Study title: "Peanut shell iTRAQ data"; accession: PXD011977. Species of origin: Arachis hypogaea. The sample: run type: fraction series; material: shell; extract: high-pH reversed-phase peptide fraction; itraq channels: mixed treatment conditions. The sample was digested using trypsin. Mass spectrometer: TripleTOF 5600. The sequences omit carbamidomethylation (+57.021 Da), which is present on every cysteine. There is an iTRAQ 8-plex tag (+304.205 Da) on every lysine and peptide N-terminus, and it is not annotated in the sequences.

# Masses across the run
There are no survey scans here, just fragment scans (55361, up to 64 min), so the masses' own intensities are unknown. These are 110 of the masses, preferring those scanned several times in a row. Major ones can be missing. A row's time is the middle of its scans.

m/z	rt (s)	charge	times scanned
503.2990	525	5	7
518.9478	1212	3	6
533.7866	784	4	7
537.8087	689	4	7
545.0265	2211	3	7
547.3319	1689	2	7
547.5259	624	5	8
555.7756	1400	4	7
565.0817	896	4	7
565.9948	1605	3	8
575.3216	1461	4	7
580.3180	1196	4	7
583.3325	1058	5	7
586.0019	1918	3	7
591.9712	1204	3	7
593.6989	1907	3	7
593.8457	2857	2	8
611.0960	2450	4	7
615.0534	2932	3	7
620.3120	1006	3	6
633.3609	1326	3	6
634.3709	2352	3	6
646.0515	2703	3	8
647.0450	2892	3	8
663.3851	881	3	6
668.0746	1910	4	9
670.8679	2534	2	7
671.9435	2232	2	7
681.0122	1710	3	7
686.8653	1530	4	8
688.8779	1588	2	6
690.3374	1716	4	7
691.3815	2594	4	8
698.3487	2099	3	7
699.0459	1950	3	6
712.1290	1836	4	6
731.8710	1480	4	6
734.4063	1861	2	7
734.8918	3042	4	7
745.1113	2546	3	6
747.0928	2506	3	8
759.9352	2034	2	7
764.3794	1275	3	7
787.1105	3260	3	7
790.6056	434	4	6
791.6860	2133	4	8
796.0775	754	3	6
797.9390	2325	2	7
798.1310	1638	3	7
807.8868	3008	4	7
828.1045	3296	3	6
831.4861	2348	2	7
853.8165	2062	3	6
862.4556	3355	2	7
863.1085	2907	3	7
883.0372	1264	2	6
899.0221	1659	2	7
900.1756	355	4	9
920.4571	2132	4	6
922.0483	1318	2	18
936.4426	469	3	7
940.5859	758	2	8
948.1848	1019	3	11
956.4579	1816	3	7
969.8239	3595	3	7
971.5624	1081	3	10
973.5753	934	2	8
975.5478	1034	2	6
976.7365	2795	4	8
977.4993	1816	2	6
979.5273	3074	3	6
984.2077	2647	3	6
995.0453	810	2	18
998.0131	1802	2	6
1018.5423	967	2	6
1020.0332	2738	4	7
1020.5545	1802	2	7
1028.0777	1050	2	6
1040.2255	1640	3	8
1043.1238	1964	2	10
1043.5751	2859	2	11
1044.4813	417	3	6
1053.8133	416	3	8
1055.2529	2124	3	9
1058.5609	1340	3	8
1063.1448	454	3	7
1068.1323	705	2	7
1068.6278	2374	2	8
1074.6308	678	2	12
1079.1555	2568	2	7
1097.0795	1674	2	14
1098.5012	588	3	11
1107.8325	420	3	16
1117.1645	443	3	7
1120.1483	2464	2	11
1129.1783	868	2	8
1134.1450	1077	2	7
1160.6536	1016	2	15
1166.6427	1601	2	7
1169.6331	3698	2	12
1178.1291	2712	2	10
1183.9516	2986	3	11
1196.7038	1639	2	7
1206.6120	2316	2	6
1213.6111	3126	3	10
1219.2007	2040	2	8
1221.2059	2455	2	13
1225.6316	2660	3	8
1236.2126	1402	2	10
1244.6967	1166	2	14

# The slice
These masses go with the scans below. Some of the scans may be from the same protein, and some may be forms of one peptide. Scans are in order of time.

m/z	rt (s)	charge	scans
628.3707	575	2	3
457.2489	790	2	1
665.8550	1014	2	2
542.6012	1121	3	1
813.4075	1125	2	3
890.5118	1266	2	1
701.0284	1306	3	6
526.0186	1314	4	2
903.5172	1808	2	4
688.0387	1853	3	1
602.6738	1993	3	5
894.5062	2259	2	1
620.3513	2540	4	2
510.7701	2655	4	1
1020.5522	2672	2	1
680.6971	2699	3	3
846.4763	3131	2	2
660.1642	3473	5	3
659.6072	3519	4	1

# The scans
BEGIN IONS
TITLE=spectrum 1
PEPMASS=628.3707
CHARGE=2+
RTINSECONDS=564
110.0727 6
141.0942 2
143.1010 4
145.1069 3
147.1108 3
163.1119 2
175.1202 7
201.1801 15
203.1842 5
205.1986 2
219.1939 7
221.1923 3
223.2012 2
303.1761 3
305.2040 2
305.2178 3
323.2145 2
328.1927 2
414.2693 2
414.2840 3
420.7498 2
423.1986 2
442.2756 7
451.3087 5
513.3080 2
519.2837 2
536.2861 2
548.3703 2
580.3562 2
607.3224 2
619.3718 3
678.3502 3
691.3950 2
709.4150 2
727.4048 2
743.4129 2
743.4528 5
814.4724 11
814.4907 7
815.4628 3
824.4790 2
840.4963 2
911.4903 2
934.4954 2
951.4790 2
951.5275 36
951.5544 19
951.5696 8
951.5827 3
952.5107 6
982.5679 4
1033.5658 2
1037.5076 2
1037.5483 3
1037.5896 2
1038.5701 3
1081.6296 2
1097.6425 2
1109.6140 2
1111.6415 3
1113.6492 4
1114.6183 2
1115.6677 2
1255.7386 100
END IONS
Potential peptides:
1. HADVLAAVR (0.99)
From: RRM domain-containing protein (Ahy_B03g066345, A0A445A3U6)
Annotated peaks:
110.0727: imm. H
175.1202: y1
328.1927: y3-17
414.2693: a1
420.7498: b5(2+)
442.2756: b1
513.3080: b2
619.3718: p-18(2+)
727.4048: b4
743.4528: y7
814.4724: y8
840.4963: b5
982.5679: b7
1081.6296: b8

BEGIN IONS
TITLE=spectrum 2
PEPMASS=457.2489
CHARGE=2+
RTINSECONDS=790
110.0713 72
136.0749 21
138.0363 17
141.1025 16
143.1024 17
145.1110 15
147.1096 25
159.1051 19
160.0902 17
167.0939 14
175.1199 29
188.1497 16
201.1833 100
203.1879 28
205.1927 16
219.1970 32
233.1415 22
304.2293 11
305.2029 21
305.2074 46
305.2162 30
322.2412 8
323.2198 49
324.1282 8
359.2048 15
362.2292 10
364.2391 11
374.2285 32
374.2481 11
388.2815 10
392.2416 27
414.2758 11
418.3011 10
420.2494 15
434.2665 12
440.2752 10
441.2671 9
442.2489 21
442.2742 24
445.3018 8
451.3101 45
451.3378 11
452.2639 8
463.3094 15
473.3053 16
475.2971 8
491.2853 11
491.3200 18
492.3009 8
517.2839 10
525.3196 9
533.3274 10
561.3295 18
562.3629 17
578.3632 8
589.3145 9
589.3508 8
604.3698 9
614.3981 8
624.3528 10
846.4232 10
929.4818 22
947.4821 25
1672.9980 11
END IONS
Potential peptides: not identified

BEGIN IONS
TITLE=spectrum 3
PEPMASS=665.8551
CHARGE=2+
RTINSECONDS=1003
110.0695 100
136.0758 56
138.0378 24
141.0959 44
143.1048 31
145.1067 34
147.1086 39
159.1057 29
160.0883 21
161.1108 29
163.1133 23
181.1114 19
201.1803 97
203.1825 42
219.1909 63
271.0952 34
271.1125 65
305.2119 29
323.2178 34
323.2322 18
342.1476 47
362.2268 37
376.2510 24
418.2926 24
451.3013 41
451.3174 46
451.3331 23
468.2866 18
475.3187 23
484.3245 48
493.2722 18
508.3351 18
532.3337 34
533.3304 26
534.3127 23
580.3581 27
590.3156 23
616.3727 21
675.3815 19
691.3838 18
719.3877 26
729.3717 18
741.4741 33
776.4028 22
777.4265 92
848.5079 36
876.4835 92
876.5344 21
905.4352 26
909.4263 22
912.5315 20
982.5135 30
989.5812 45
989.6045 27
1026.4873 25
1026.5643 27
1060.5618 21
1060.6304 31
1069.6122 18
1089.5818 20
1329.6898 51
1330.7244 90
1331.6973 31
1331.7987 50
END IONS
Potential peptides:
1. GLGMNVIAHD (0.98)
From: D-3-phosphoglycerate dehydrogenase (Ahy_B04g068939, A0A444ZB77)
Annotated peaks:
110.0695: imm. H
305.2119: intact tag
342.1476: y3
475.3187: b2
532.3337: b3
777.4265: b5
876.4835: b6
989.5812: b7
1060.6304: b8

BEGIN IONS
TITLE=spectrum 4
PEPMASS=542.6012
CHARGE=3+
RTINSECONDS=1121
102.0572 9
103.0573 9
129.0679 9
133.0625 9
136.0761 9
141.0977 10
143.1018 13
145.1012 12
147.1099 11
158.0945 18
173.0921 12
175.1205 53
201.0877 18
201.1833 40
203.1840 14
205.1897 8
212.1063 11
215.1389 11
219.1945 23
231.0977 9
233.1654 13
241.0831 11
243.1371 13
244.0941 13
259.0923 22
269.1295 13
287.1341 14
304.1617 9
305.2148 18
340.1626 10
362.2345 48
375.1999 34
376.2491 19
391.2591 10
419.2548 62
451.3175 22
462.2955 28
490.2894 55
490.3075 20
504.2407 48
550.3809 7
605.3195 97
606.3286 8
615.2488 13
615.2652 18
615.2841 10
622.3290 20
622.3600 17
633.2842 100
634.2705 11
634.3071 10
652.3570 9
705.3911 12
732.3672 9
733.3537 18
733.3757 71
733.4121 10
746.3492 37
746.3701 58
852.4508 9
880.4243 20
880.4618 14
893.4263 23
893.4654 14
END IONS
Potential peptides:
1. GGADQFIEEAER (0.99)
From: 3-hydroxy-3-methylglutaryl coenzyme A reductase (Ahy_A07g031576, A0A445C4E1)
Annotated peaks:
158.0945: y1-17
173.0921: internal-EA-28
175.1205: y1
201.0877: internal-EA
231.0977: internal-EE-28
241.0831: internal-EE-18
244.0941: internal-DQ
259.0923: internal-EE
287.1341: y2-17
304.1617: y2
305.2148: intact tag
362.2345: b1
375.1999: y3
391.2591: a2
419.2548: b2
462.2955: a3
490.2894: b3
504.2407: y4
605.3195: b4
606.3286: b4+i
615.2652: y5-18
633.2842: y5
733.3757: b5
746.3701: y6
893.4263: y7

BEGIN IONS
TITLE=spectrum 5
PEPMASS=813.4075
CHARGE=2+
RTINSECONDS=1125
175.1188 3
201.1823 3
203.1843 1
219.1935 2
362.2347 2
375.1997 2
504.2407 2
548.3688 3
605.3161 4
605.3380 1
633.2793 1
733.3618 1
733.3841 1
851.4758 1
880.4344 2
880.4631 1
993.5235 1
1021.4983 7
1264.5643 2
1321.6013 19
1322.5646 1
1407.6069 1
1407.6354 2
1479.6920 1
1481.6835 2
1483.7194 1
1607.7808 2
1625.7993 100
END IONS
The same neutral mass as scan 4, in a different charge state and at about the same time. The peaks in common include scan 4's b1, b4, b5, y1, y3, y4 and y5.
Potential peptides:
1. GGADQFIEEAER (0.99)
From: 3-hydroxy-3-methylglutaryl coenzyme A reductase (Ahy_A07g031576, A0A445C4E1)
Annotated peaks:
175.1188: y1
362.2347: b1
375.1997: y3
504.2407: y4
605.3161: b4
633.2793: y5
733.3841: b5
880.4344: b6
993.5235: b7
1021.4983: y8
1264.5643: y11
1625.7993: p

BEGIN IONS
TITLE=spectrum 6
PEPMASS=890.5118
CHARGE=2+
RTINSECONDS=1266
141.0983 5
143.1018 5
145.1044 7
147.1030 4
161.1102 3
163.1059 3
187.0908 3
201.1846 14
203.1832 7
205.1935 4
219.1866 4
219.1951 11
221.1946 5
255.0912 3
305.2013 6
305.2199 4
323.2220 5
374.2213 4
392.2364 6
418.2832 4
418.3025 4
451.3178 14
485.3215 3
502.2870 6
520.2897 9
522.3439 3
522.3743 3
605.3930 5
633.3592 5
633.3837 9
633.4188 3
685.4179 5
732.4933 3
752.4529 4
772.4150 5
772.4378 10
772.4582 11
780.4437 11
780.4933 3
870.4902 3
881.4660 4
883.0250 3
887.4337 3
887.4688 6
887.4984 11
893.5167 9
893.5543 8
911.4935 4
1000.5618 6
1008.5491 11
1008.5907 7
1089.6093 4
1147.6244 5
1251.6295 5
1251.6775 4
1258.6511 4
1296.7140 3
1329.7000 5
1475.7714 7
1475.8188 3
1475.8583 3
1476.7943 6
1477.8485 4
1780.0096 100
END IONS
Potential peptides:
1. SQLFIN(deam)SYAK (0.99)
From: 3-hydroxy-3-methylglutaryl coenzyme A reductase (Ahy_A07g031576, A0A445C4E1)
Annotated peaks:
451.3178: y1
502.2870: b2-18
605.3930: a3
633.3837: b3
685.4179: y3
772.4582: y4
780.4437: b4
887.4688: y5
893.5543: b5
1000.5618: y6
1008.5491: b6
1147.6244: y7
1258.6511: b8
1329.7000: b9
1780.0096: p

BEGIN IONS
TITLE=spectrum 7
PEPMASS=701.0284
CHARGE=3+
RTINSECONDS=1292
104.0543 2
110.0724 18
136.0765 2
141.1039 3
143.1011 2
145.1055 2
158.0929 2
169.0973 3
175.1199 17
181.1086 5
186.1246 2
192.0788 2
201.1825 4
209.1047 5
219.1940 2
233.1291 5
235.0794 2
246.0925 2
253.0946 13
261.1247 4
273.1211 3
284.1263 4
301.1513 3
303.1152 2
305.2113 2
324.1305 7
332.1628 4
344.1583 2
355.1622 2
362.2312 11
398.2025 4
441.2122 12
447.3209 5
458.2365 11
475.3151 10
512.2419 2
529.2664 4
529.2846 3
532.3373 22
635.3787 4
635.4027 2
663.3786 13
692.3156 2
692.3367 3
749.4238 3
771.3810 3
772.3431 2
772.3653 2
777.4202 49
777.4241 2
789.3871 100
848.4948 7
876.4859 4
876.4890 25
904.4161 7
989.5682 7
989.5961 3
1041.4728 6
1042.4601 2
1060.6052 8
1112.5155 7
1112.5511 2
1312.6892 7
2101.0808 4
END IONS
Compared with scan 3, the neutral mass is about 770.37 Da heavier. The peaks in common include scan 3's b2, b3, b5, b6 and b7. Moved by the same mass: scan 3's y3 to 1112.5155 (y10 here).
Potential peptides:
1. GLGMNVIAHDPYAPADR (0.99)
From: D-3-phosphoglycerate dehydrogenase (Ahy_B04g068939, A0A444ZB77)
Annotated peaks:
104.0543: imm. M
110.0724: imm. H
136.0765: imm. Y
158.0929: y1-17
169.0973: internal-AP
175.1199: y1
181.1086: internal-AH-28
209.1047: internal-AH
233.1291: internal-PY-28
246.0925: internal-MN
253.0946: internal-HD
261.1247: internal-PY
273.1211: y2-17
305.2113: intact tag
324.1305: internal-AHD
344.1583: y3-17
355.1622: internal-APAD
362.2312: b1
441.2122: y4-17
447.3209: a2
458.2365: y4
475.3151: b2
512.2419: y5-17
529.2664: y5
532.3373: b3
663.3786: b4
692.3367: y6
749.4238: a5
771.3810: y7-18
772.3653: y7-17
777.4241: b5
789.3871: y7
848.4948: a6
876.4890: b6
904.4161: y8
989.5682: b7
1041.4728: y9
1060.6052: b8
1112.5155: y10
1312.6892: b10
2101.0808: p

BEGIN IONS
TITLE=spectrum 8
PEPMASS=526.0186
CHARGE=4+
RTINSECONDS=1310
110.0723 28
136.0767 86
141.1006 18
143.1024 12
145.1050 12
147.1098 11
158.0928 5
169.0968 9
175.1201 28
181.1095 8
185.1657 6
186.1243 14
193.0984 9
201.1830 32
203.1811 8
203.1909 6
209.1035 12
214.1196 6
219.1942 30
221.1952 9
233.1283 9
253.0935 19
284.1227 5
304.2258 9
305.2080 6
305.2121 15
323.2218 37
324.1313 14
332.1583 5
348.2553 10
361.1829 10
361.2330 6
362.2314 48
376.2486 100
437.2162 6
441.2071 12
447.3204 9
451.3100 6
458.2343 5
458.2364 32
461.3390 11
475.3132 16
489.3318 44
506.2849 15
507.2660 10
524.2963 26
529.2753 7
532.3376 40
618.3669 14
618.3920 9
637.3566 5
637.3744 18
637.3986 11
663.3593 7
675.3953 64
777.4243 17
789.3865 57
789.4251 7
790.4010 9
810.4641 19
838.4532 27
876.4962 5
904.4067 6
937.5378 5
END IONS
The same neutral mass as scan 7, in a different charge state and at about the same time. The peaks in common include scan 7's b3, b5, b6, y1, y4, y5, y7 and y8.
Potential peptides:
1. GLGMNVIAHDPYAPADR (0.99)
From: D-3-phosphoglycerate dehydrogenase (Ahy_B04g068939, A0A444ZB77)
Annotated peaks:
110.0723: imm. H
136.0767: imm. Y
158.0928: y1-17
175.1201: y1
284.1227: internal-PAD
305.2121: intact tag
324.1313: internal-AHD
332.1583: internal-PYA
361.1829: y3
362.2314: b1
437.2162: internal-IAHD
441.2071: y4-17
447.3204: a2
458.2364: y4
475.3132: b2
529.2753: y5
532.3376: b3
777.4243: b5
789.3865: y7
876.4962: b6
904.4067: y8

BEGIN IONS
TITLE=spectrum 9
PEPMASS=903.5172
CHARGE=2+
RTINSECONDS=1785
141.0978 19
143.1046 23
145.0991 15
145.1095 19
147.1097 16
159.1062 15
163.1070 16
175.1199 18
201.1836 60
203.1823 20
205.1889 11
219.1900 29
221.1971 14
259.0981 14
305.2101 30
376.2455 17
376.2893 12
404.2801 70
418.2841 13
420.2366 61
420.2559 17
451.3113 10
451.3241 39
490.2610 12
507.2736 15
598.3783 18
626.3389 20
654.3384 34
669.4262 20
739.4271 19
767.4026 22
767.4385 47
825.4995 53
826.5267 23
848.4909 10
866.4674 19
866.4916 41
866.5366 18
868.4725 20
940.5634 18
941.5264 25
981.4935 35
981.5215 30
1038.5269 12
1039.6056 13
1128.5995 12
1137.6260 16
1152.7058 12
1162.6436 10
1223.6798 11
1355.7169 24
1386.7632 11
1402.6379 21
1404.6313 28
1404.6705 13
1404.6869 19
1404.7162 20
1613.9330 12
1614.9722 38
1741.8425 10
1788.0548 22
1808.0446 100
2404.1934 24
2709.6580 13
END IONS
Potential peptides:
1. DSFLVN(deam)GVAFK (0.99)
From: 3-hydroxy-3-methylglutaryl coenzyme A reductase (Ahy_A07g031576, A0A445C4E1)
Annotated peaks:
420.2366: b1
451.3241: y1
507.2736: b2
598.3783: y2
626.3389: a3
654.3384: b3
669.4262: y3
739.4271: a4
767.4385: b4
825.4995: y5
848.4909: b5-18
866.4916: b5
981.5215: b6
1038.5269: b7
1039.6056: y7
1137.6260: b8
1152.7058: y8
1355.7169: b10

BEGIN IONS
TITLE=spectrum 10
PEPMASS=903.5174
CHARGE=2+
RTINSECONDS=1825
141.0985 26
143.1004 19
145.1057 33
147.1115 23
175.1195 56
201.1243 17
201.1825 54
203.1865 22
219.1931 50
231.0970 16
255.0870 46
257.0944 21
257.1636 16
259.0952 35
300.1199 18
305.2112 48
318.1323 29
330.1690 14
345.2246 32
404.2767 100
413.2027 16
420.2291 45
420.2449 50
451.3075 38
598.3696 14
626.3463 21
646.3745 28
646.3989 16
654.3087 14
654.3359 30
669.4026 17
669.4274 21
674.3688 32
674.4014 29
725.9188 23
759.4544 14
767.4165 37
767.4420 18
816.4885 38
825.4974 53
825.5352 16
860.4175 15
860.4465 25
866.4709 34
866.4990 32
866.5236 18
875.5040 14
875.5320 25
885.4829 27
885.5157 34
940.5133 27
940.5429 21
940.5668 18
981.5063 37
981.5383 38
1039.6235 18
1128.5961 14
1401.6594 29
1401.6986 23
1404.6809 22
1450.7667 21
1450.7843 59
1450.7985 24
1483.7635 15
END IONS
Same precursor as scan 9. Recurring here: scan 9's b1, b3, b5, b6, y3, y5 and y7.
Potential peptides:
1. DSFLVN(deam)GVAFK (0.98)
From: 3-hydroxy-3-methylglutaryl coenzyme A reductase (Ahy_A07g031576, A0A445C4E1)
Annotated peaks:
305.2112: intact tag
420.2449: b1
626.3463: a3
654.3359: b3
669.4274: y3
767.4165: b4
825.4974: y5
866.4990: b5
940.5429: y6
981.5063: b6
1039.6235: y7

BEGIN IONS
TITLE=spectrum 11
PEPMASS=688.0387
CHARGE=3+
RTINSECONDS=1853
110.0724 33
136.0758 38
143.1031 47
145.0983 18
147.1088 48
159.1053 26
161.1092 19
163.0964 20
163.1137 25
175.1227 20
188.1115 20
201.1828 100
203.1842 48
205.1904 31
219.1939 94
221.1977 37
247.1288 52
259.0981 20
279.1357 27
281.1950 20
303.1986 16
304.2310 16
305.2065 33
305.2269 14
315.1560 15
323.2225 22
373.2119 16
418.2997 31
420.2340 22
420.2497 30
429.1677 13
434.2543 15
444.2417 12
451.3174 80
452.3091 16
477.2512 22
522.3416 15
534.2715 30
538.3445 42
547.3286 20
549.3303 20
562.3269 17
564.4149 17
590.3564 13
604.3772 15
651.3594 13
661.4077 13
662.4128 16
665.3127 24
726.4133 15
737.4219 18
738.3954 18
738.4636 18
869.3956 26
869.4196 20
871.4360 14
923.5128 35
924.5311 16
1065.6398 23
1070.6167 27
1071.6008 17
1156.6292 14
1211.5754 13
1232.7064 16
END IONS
Potential peptides:
1. DNMFGVEGGISLSK (0.90)
From: WPP domain-containing protein (Ahy_A09g042320, A0A445BFI2)
Annotated peaks:
420.2340: b1
451.3174: y1
538.3445: y2
665.3127: b3
738.4636: y4
869.4196: b5
1211.5754: b9
1232.7064: y10-18

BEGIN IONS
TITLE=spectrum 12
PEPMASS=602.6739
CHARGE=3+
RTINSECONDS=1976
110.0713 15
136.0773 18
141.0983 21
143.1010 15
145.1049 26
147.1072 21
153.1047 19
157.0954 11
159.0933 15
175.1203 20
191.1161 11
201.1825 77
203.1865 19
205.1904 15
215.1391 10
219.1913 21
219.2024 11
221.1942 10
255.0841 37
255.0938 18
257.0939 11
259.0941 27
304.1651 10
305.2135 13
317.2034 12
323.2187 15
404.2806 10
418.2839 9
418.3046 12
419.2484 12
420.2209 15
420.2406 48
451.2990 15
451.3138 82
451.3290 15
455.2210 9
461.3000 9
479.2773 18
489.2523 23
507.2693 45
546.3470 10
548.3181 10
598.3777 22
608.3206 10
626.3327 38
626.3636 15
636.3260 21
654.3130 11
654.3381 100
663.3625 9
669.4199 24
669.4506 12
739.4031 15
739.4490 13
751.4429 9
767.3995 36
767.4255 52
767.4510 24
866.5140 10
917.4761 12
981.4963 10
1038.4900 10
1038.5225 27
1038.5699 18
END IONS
The same neutral mass as scan 9, in a different charge state, but 3 min later. Shared peaks include that scan's b1, b2, b3, b4, b7, y1, y2 and y3.
Potential peptides:
1. DSFLVN(deam)GVAFK (0.95)
From: 3-hydroxy-3-methylglutaryl coenzyme A reductase (Ahy_A07g031576, A0A445C4E1)
Annotated peaks:
305.2135: intact tag
420.2406: b1
451.3138: y1
479.2773: a2
489.2523: b2-18
507.2693: b2
598.3777: y2
626.3327: a3
636.3260: b3-18
654.3381: b3
669.4199: y3
767.4255: b4
981.4963: b6
1038.5225: b7

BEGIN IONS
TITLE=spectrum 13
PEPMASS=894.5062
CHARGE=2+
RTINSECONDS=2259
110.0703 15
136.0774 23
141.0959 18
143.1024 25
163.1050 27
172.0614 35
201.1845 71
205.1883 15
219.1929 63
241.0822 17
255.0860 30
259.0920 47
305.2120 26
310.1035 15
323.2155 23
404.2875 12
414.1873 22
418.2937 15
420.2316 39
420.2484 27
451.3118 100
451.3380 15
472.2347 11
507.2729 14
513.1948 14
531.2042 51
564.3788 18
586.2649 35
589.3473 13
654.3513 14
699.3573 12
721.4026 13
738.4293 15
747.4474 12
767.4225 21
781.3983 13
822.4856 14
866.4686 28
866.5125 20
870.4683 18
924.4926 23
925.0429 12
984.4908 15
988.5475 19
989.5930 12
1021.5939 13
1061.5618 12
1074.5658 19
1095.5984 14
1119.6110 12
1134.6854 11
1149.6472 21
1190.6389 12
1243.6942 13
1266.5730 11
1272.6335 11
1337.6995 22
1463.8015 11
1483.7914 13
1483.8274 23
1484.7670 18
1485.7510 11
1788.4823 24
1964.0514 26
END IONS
Relative to scan 12, the neutral mass is about 18.00 Da lighter. Recurring here: that scan's b1, b2, b3, b4 and y1.
Potential peptides:
1. DSFLVN(-nh3)GVAFK (0.70)
From: 3-hydroxy-3-methylglutaryl coenzyme A reductase (Ahy_A07g031576, A0A445C4E1), if the peptide is right
Annotated peaks:
305.2120: intact tag
420.2316: b1
451.3118: y1
507.2729: b2
654.3513: b3
767.4225: b4
1021.5939: y7
1119.6110: b8
1134.6854: y8
1190.6389: b9
1337.6995: b10

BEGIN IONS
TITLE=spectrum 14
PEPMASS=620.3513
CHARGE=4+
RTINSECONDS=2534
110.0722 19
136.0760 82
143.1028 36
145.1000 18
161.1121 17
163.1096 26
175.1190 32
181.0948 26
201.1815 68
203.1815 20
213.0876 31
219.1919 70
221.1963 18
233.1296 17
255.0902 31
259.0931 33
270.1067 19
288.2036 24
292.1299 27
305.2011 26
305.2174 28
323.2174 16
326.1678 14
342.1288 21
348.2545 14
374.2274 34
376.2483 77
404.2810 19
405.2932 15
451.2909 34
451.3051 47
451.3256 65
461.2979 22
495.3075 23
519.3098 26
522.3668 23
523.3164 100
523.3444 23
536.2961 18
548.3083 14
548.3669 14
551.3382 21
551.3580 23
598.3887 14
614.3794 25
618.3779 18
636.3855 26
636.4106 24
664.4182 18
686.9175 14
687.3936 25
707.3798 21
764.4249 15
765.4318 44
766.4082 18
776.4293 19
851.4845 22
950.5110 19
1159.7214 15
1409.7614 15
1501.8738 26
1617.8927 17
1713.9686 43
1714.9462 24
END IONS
Potential peptides:
1. AFIEPDEAEELLRPLK (0.99)
From: WPP domain-containing protein (Ahy_A09g042320, A0A445BFI2)
Annotated peaks:
342.1288: internal-EPD
348.2545: a1
376.2483: b1
451.3256: y1
522.3668: y6(2+)
523.3164: b2
636.4106: b3
686.9175: y9(2+)
765.4318: b4
1501.8738: y10
1713.9686: y12

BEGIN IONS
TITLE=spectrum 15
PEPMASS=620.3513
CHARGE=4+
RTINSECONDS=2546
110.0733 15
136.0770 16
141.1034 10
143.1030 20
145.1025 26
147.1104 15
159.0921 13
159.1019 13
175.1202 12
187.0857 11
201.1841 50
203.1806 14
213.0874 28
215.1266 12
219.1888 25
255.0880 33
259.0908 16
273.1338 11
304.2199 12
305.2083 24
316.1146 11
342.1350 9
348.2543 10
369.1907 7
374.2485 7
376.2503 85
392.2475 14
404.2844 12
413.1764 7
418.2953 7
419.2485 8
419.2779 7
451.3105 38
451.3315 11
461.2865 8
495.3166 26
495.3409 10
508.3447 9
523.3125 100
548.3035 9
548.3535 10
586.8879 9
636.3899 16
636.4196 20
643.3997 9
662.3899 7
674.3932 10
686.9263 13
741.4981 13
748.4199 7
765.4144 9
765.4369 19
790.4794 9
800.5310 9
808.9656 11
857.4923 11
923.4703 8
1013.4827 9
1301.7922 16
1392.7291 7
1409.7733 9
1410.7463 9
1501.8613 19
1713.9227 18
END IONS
Same precursor as scan 14 and at about the same time. The peaks in common include that scan's b1, b2, b4, y9(2+) and y10.
Potential peptides:
1. AFIEPDEAEELLRPLK (0.99)
From: WPP domain-containing protein (Ahy_A09g042320, A0A445BFI2)
Annotated peaks:
305.2083: intact tag
348.2543: a1
376.2503: b1
451.3105: y1
495.3166: a2
523.3125: b2
586.8879: y7(2+)
636.3899: b3
686.9263: y9(2+)
765.4369: b4
800.5310: y4-17
808.9656: y11(2+)
857.4923: y12(2+)
1301.7922: y8
1501.8613: y10
1713.9227: y12

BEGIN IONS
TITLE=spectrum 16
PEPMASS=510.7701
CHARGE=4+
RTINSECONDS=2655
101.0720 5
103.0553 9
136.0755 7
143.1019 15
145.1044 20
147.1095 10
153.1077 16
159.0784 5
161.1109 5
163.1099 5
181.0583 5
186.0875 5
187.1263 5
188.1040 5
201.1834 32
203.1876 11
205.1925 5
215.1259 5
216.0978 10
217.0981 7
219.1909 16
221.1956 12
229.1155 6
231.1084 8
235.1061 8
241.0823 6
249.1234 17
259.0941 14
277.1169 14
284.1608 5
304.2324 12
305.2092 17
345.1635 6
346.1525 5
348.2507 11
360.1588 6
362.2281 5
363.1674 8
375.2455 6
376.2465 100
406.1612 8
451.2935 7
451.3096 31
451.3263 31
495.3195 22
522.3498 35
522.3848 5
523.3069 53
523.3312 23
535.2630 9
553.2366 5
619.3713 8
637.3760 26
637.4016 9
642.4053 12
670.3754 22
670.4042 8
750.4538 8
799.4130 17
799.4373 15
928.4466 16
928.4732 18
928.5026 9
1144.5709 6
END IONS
Potential peptides:
1. AFFEEFSQLDAK (0.99)
From: Aspartyl aminopeptidase (Ahy_B01g054211, A0A445ATI1)
Annotated peaks:
305.2092: intact tag
348.2507: a1
376.2465: b1
451.3263: y1
495.3195: a2
522.3498: y2
523.3069: b2
619.3713: y3-18
637.3760: y3
670.3754: b3
750.4538: y4
799.4373: b4
928.4732: b5
1144.5709: b7-18

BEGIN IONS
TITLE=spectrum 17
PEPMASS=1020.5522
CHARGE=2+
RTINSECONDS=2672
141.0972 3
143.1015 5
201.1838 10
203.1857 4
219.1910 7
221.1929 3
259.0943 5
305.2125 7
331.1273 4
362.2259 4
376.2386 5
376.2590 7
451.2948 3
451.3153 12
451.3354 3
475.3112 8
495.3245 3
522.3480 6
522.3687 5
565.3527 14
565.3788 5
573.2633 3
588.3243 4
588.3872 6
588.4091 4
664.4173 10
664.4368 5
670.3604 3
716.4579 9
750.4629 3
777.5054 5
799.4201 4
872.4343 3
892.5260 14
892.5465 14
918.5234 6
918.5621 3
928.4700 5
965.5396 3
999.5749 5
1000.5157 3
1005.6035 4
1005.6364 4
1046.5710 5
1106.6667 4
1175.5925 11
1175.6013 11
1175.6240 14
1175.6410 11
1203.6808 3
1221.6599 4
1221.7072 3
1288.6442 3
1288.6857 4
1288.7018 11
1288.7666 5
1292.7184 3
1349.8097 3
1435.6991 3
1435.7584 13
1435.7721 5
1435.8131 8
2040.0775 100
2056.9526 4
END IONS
Same neutral mass as scan 16, in a different charge state and at about the same time. Recurring here: scan 16's b4, b5, y1, y2 and y4.
Potential peptides:
1. AFFEEFSQLDAK (0.90)
From: Aspartyl aminopeptidase (Ahy_B01g054211, A0A445ATI1)
Annotated peaks:
305.2125: intact tag
451.3153: y1
495.3245: a2
522.3480: y2
750.4629: y4
799.4201: b4
928.4700: b5
965.5396: y6
2040.0775: p
Further peaks fit a co-eluting peptide: GLLQSDQELFSTSGADTIDIVNK, charge 3, m/z 1020.55; its peaks: b2 475.3112, y2 565.3527, b4 716.4579, y4 777.5054, b7 1046.5710, y7 1106.6667, b9 1288.6857, y9 1292.7184, b10 1435.7584

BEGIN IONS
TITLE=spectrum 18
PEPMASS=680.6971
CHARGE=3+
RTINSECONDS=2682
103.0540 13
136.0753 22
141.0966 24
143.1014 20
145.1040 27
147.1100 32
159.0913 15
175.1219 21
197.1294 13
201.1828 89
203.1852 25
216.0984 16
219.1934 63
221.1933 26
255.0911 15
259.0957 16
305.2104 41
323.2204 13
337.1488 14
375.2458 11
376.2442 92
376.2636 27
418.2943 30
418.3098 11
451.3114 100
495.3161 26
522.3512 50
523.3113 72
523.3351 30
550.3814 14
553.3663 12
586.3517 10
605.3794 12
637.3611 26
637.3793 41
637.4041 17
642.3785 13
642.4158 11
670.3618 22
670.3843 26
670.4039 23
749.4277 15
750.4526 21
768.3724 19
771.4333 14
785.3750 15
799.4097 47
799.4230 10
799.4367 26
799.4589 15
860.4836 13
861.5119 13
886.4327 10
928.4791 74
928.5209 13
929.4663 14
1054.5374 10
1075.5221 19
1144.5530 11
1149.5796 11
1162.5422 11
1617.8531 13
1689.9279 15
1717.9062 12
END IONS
Same neutral mass as scan 16, at another charge and at about the same time. Recurring here: scan 16's b1, b2, b3, b4, b5, y2, y3 and y4.
Potential peptides:
1. AFFEEFSQLDAK (0.99)
From: Aspartyl aminopeptidase (Ahy_B01g054211, A0A445ATI1)
Annotated peaks:
305.2104: intact tag
376.2442: b1
451.3114: y1
495.3161: a2
522.3512: y2
523.3113: b2
637.3793: y3
642.3785: a3
670.3843: b3
750.4526: y4
799.4230: b4
861.5119: y5-17
928.4791: b5
1075.5221: b6
1144.5530: b7-18
1162.5422: b7

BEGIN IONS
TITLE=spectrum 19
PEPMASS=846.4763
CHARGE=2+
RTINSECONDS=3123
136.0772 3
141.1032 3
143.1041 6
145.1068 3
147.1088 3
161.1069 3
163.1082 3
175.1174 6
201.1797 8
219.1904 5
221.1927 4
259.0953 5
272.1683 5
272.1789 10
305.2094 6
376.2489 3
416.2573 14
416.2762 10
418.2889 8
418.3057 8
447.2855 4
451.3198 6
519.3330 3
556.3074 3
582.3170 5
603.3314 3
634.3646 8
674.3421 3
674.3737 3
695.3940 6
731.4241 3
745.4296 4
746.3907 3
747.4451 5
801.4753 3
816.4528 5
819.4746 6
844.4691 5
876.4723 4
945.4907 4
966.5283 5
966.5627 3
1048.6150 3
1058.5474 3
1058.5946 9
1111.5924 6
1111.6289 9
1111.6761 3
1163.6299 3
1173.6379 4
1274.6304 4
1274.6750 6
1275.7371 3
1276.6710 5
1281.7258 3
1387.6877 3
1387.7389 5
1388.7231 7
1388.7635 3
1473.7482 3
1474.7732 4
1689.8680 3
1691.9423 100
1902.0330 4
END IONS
Potential peptides:
1. LTDLEATLDAGLR (0.99)
From: V-type proton ATPase subunit a (Ahy_B08g094131, A0A444Y817)
Annotated peaks:
175.1174: y1
305.2094: intact tag
416.2573: y4
418.2889: b1
519.3330: b2
634.3646: b3
745.4296: y7
747.4451: b4
816.4528: y8
876.4723: b5
945.4907: y9
1058.5946: y10
1274.6750: y12
1276.6710: b9
1691.9423: p

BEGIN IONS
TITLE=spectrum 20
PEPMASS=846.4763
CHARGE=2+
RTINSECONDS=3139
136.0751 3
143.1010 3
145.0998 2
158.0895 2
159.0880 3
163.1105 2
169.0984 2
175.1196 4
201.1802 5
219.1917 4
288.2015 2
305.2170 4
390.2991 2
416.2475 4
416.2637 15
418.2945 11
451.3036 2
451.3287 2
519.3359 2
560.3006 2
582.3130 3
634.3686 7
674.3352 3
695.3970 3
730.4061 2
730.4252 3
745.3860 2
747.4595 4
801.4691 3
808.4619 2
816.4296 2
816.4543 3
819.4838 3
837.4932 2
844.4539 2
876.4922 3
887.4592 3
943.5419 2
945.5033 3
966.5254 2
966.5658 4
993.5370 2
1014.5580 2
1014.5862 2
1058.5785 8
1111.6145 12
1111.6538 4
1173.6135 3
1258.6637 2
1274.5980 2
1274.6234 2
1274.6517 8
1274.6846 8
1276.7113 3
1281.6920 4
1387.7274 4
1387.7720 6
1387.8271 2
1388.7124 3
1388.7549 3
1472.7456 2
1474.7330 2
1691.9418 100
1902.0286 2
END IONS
The same precursor as scan 19 and at about the same time. The peaks in common include scan 19's b4, b5, y1, y4, y8, y9, y10 and y12.
Potential peptides:
1. LTDLEATLDAGLR (0.99)
From: V-type proton ATPase subunit a (Ahy_B08g094131, A0A444Y817)
Annotated peaks:
158.0895: y1-17
175.1196: y1
288.2015: y2
390.2991: a1
416.2637: y4
418.2945: b1
519.3359: b2
634.3686: b3
747.4595: b4
816.4543: y8
876.4922: b5
945.5033: y9
1058.5785: y10
1173.6135: y11
1258.6637: b9-18
1274.6517: y12
1276.7113: b9
1691.9418: p
Further peaks fit a co-eluting peptide: AALTSAFVTDFPAVNGLGVSAAR, charge 3, m/z 847.13; its peaks: b6 819.4838, y11 1014.5580, y12 1111.6145, b10 1281.6920

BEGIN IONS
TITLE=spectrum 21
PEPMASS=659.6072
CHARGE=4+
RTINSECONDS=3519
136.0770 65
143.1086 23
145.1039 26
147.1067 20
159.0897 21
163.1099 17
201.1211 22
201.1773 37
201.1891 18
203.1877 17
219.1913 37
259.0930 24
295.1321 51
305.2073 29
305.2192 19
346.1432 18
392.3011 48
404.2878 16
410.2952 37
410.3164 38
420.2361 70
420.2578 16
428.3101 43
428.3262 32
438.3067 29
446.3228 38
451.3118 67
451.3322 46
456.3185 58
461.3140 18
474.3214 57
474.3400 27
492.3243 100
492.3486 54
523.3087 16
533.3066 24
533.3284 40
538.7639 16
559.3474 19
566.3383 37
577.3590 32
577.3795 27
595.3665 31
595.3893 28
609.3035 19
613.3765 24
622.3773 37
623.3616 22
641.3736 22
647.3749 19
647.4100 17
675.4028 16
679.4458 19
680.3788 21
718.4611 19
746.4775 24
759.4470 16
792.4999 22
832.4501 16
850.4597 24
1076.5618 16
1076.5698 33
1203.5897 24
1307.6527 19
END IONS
Potential peptides:
1. N(deam)LFSTYGDLEEAVVILDK (0.70)
From: RRM domain-containing protein (Ahy_B03g066345, A0A445A3U6), if the peptide is right
Annotated peaks:
136.0770: imm. Y
305.2073: intact tag
420.2361: b1
451.3118: y1
533.3284: b2
566.3383: y2
680.3788: b3
792.4999: y4
850.4597: b5-18
1203.5897: b8

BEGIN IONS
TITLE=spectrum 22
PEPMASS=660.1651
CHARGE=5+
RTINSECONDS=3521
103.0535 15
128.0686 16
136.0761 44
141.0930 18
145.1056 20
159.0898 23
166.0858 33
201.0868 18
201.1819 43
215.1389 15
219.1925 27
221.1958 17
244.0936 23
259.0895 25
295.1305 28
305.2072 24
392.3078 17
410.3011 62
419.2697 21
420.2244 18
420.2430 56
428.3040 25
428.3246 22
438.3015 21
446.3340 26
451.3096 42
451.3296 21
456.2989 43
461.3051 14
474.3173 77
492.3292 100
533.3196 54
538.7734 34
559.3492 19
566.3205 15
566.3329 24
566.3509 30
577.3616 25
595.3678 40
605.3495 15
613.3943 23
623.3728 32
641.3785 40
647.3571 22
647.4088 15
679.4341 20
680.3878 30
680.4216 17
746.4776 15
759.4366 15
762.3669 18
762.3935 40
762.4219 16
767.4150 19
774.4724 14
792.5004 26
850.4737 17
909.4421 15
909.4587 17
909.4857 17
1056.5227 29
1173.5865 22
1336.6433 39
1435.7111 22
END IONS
Potential peptides:
1. N(deam)LFSTYGDLEEAVVILDKATGK (0.45)
From: RRM domain-containing protein (Ahy_B03g066345, A0A445A3U6), if the peptide is right
Annotated peaks:
136.0761: imm. Y
420.2430: b1
451.3096: y1
533.3196: b2
680.3878: b3
680.4216: y4
767.4150: b4
850.4737: b5-18

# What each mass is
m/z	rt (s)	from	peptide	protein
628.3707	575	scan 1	HADVLAAVR	RRM domain-containing protein (A0A445A3U6)
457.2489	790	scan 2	not assigned	-
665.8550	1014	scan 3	GLGMNVIAHD	D-3-phosphoglycerate dehydrogenase (A0A444ZB77)
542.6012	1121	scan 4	GGADQFIEEAER	3-hydroxy-3-methylglutaryl coenzyme A reductase (A0A445C4E1)
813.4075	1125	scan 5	GGADQFIEEAER	3-hydroxy-3-methylglutaryl coenzyme A reductase (A0A445C4E1)
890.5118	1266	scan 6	SQLFIN(deam)SYAK	3-hydroxy-3-methylglutaryl coenzyme A reductase (A0A445C4E1)
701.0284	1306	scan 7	GLGMNVIAHDPYAPADR	D-3-phosphoglycerate dehydrogenase (A0A444ZB77)
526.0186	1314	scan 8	GLGMNVIAHDPYAPADR	D-3-phosphoglycerate dehydrogenase (A0A444ZB77)
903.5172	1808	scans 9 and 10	DSFLVN(deam)GVAFK	3-hydroxy-3-methylglutaryl coenzyme A reductase (A0A445C4E1)
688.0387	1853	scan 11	DNMFGVEGGISLSK	WPP domain-containing protein (A0A445BFI2)
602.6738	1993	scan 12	DSFLVN(deam)GVAFK	3-hydroxy-3-methylglutaryl coenzyme A reductase (A0A445C4E1)
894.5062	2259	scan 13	DSFLVN(-nh3)GVAFK (uncertain)	3-hydroxy-3-methylglutaryl coenzyme A reductase (A0A445C4E1), if the peptide is right
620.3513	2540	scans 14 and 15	AFIEPDEAEELLRPLK	WPP domain-containing protein (A0A445BFI2)
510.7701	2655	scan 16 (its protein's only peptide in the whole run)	AFFEEFSQLDAK	Aspartyl aminopeptidase (A0A445ATI1) (rests on one peptide)
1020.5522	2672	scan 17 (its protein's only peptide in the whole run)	AFFEEFSQLDAK	Aspartyl aminopeptidase (A0A445ATI1) (rests on one peptide)
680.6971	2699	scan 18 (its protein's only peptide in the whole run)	AFFEEFSQLDAK	Aspartyl aminopeptidase (A0A445ATI1) (rests on one peptide)
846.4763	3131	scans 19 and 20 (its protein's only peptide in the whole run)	LTDLEATLDAGLR	V-type proton ATPase subunit a (A0A444Y817) (rests on one peptide)
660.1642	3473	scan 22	N(deam)LFSTYGDLEEAVVILDKATGK (only a guess)	RRM domain-containing protein (A0A445A3U6), if the peptide is right
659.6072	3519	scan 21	N(deam)LFSTYGDLEEAVVILDK (uncertain)	RRM domain-containing protein (A0A445A3U6), if the peptide is right

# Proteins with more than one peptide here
- Scans 3, 7 and 8: 2 peptides of D-3-phosphoglycerate dehydrogenase (Ahy_B04g068939, A0A444ZB77). These scans cover residues 247-263 of its 629 residues.
- Scans 4, 5, 6, 9, 10 and 12: 3 peptides of 3-hydroxy-3-methylglutaryl coenzyme A reductase (Ahy_A07g031576, A0A445C4E1). These scans cover residues 842-852, 1011-1022 and 1066-1075 of its 1195 residues. Scan 13 may belong here too.
- Scans 11, 14 and 15: 2 peptides of WPP domain-containing protein (Ahy_A09g042320, A0A445BFI2). These scans cover residues 207-222 and 409-422 of its 608 residues.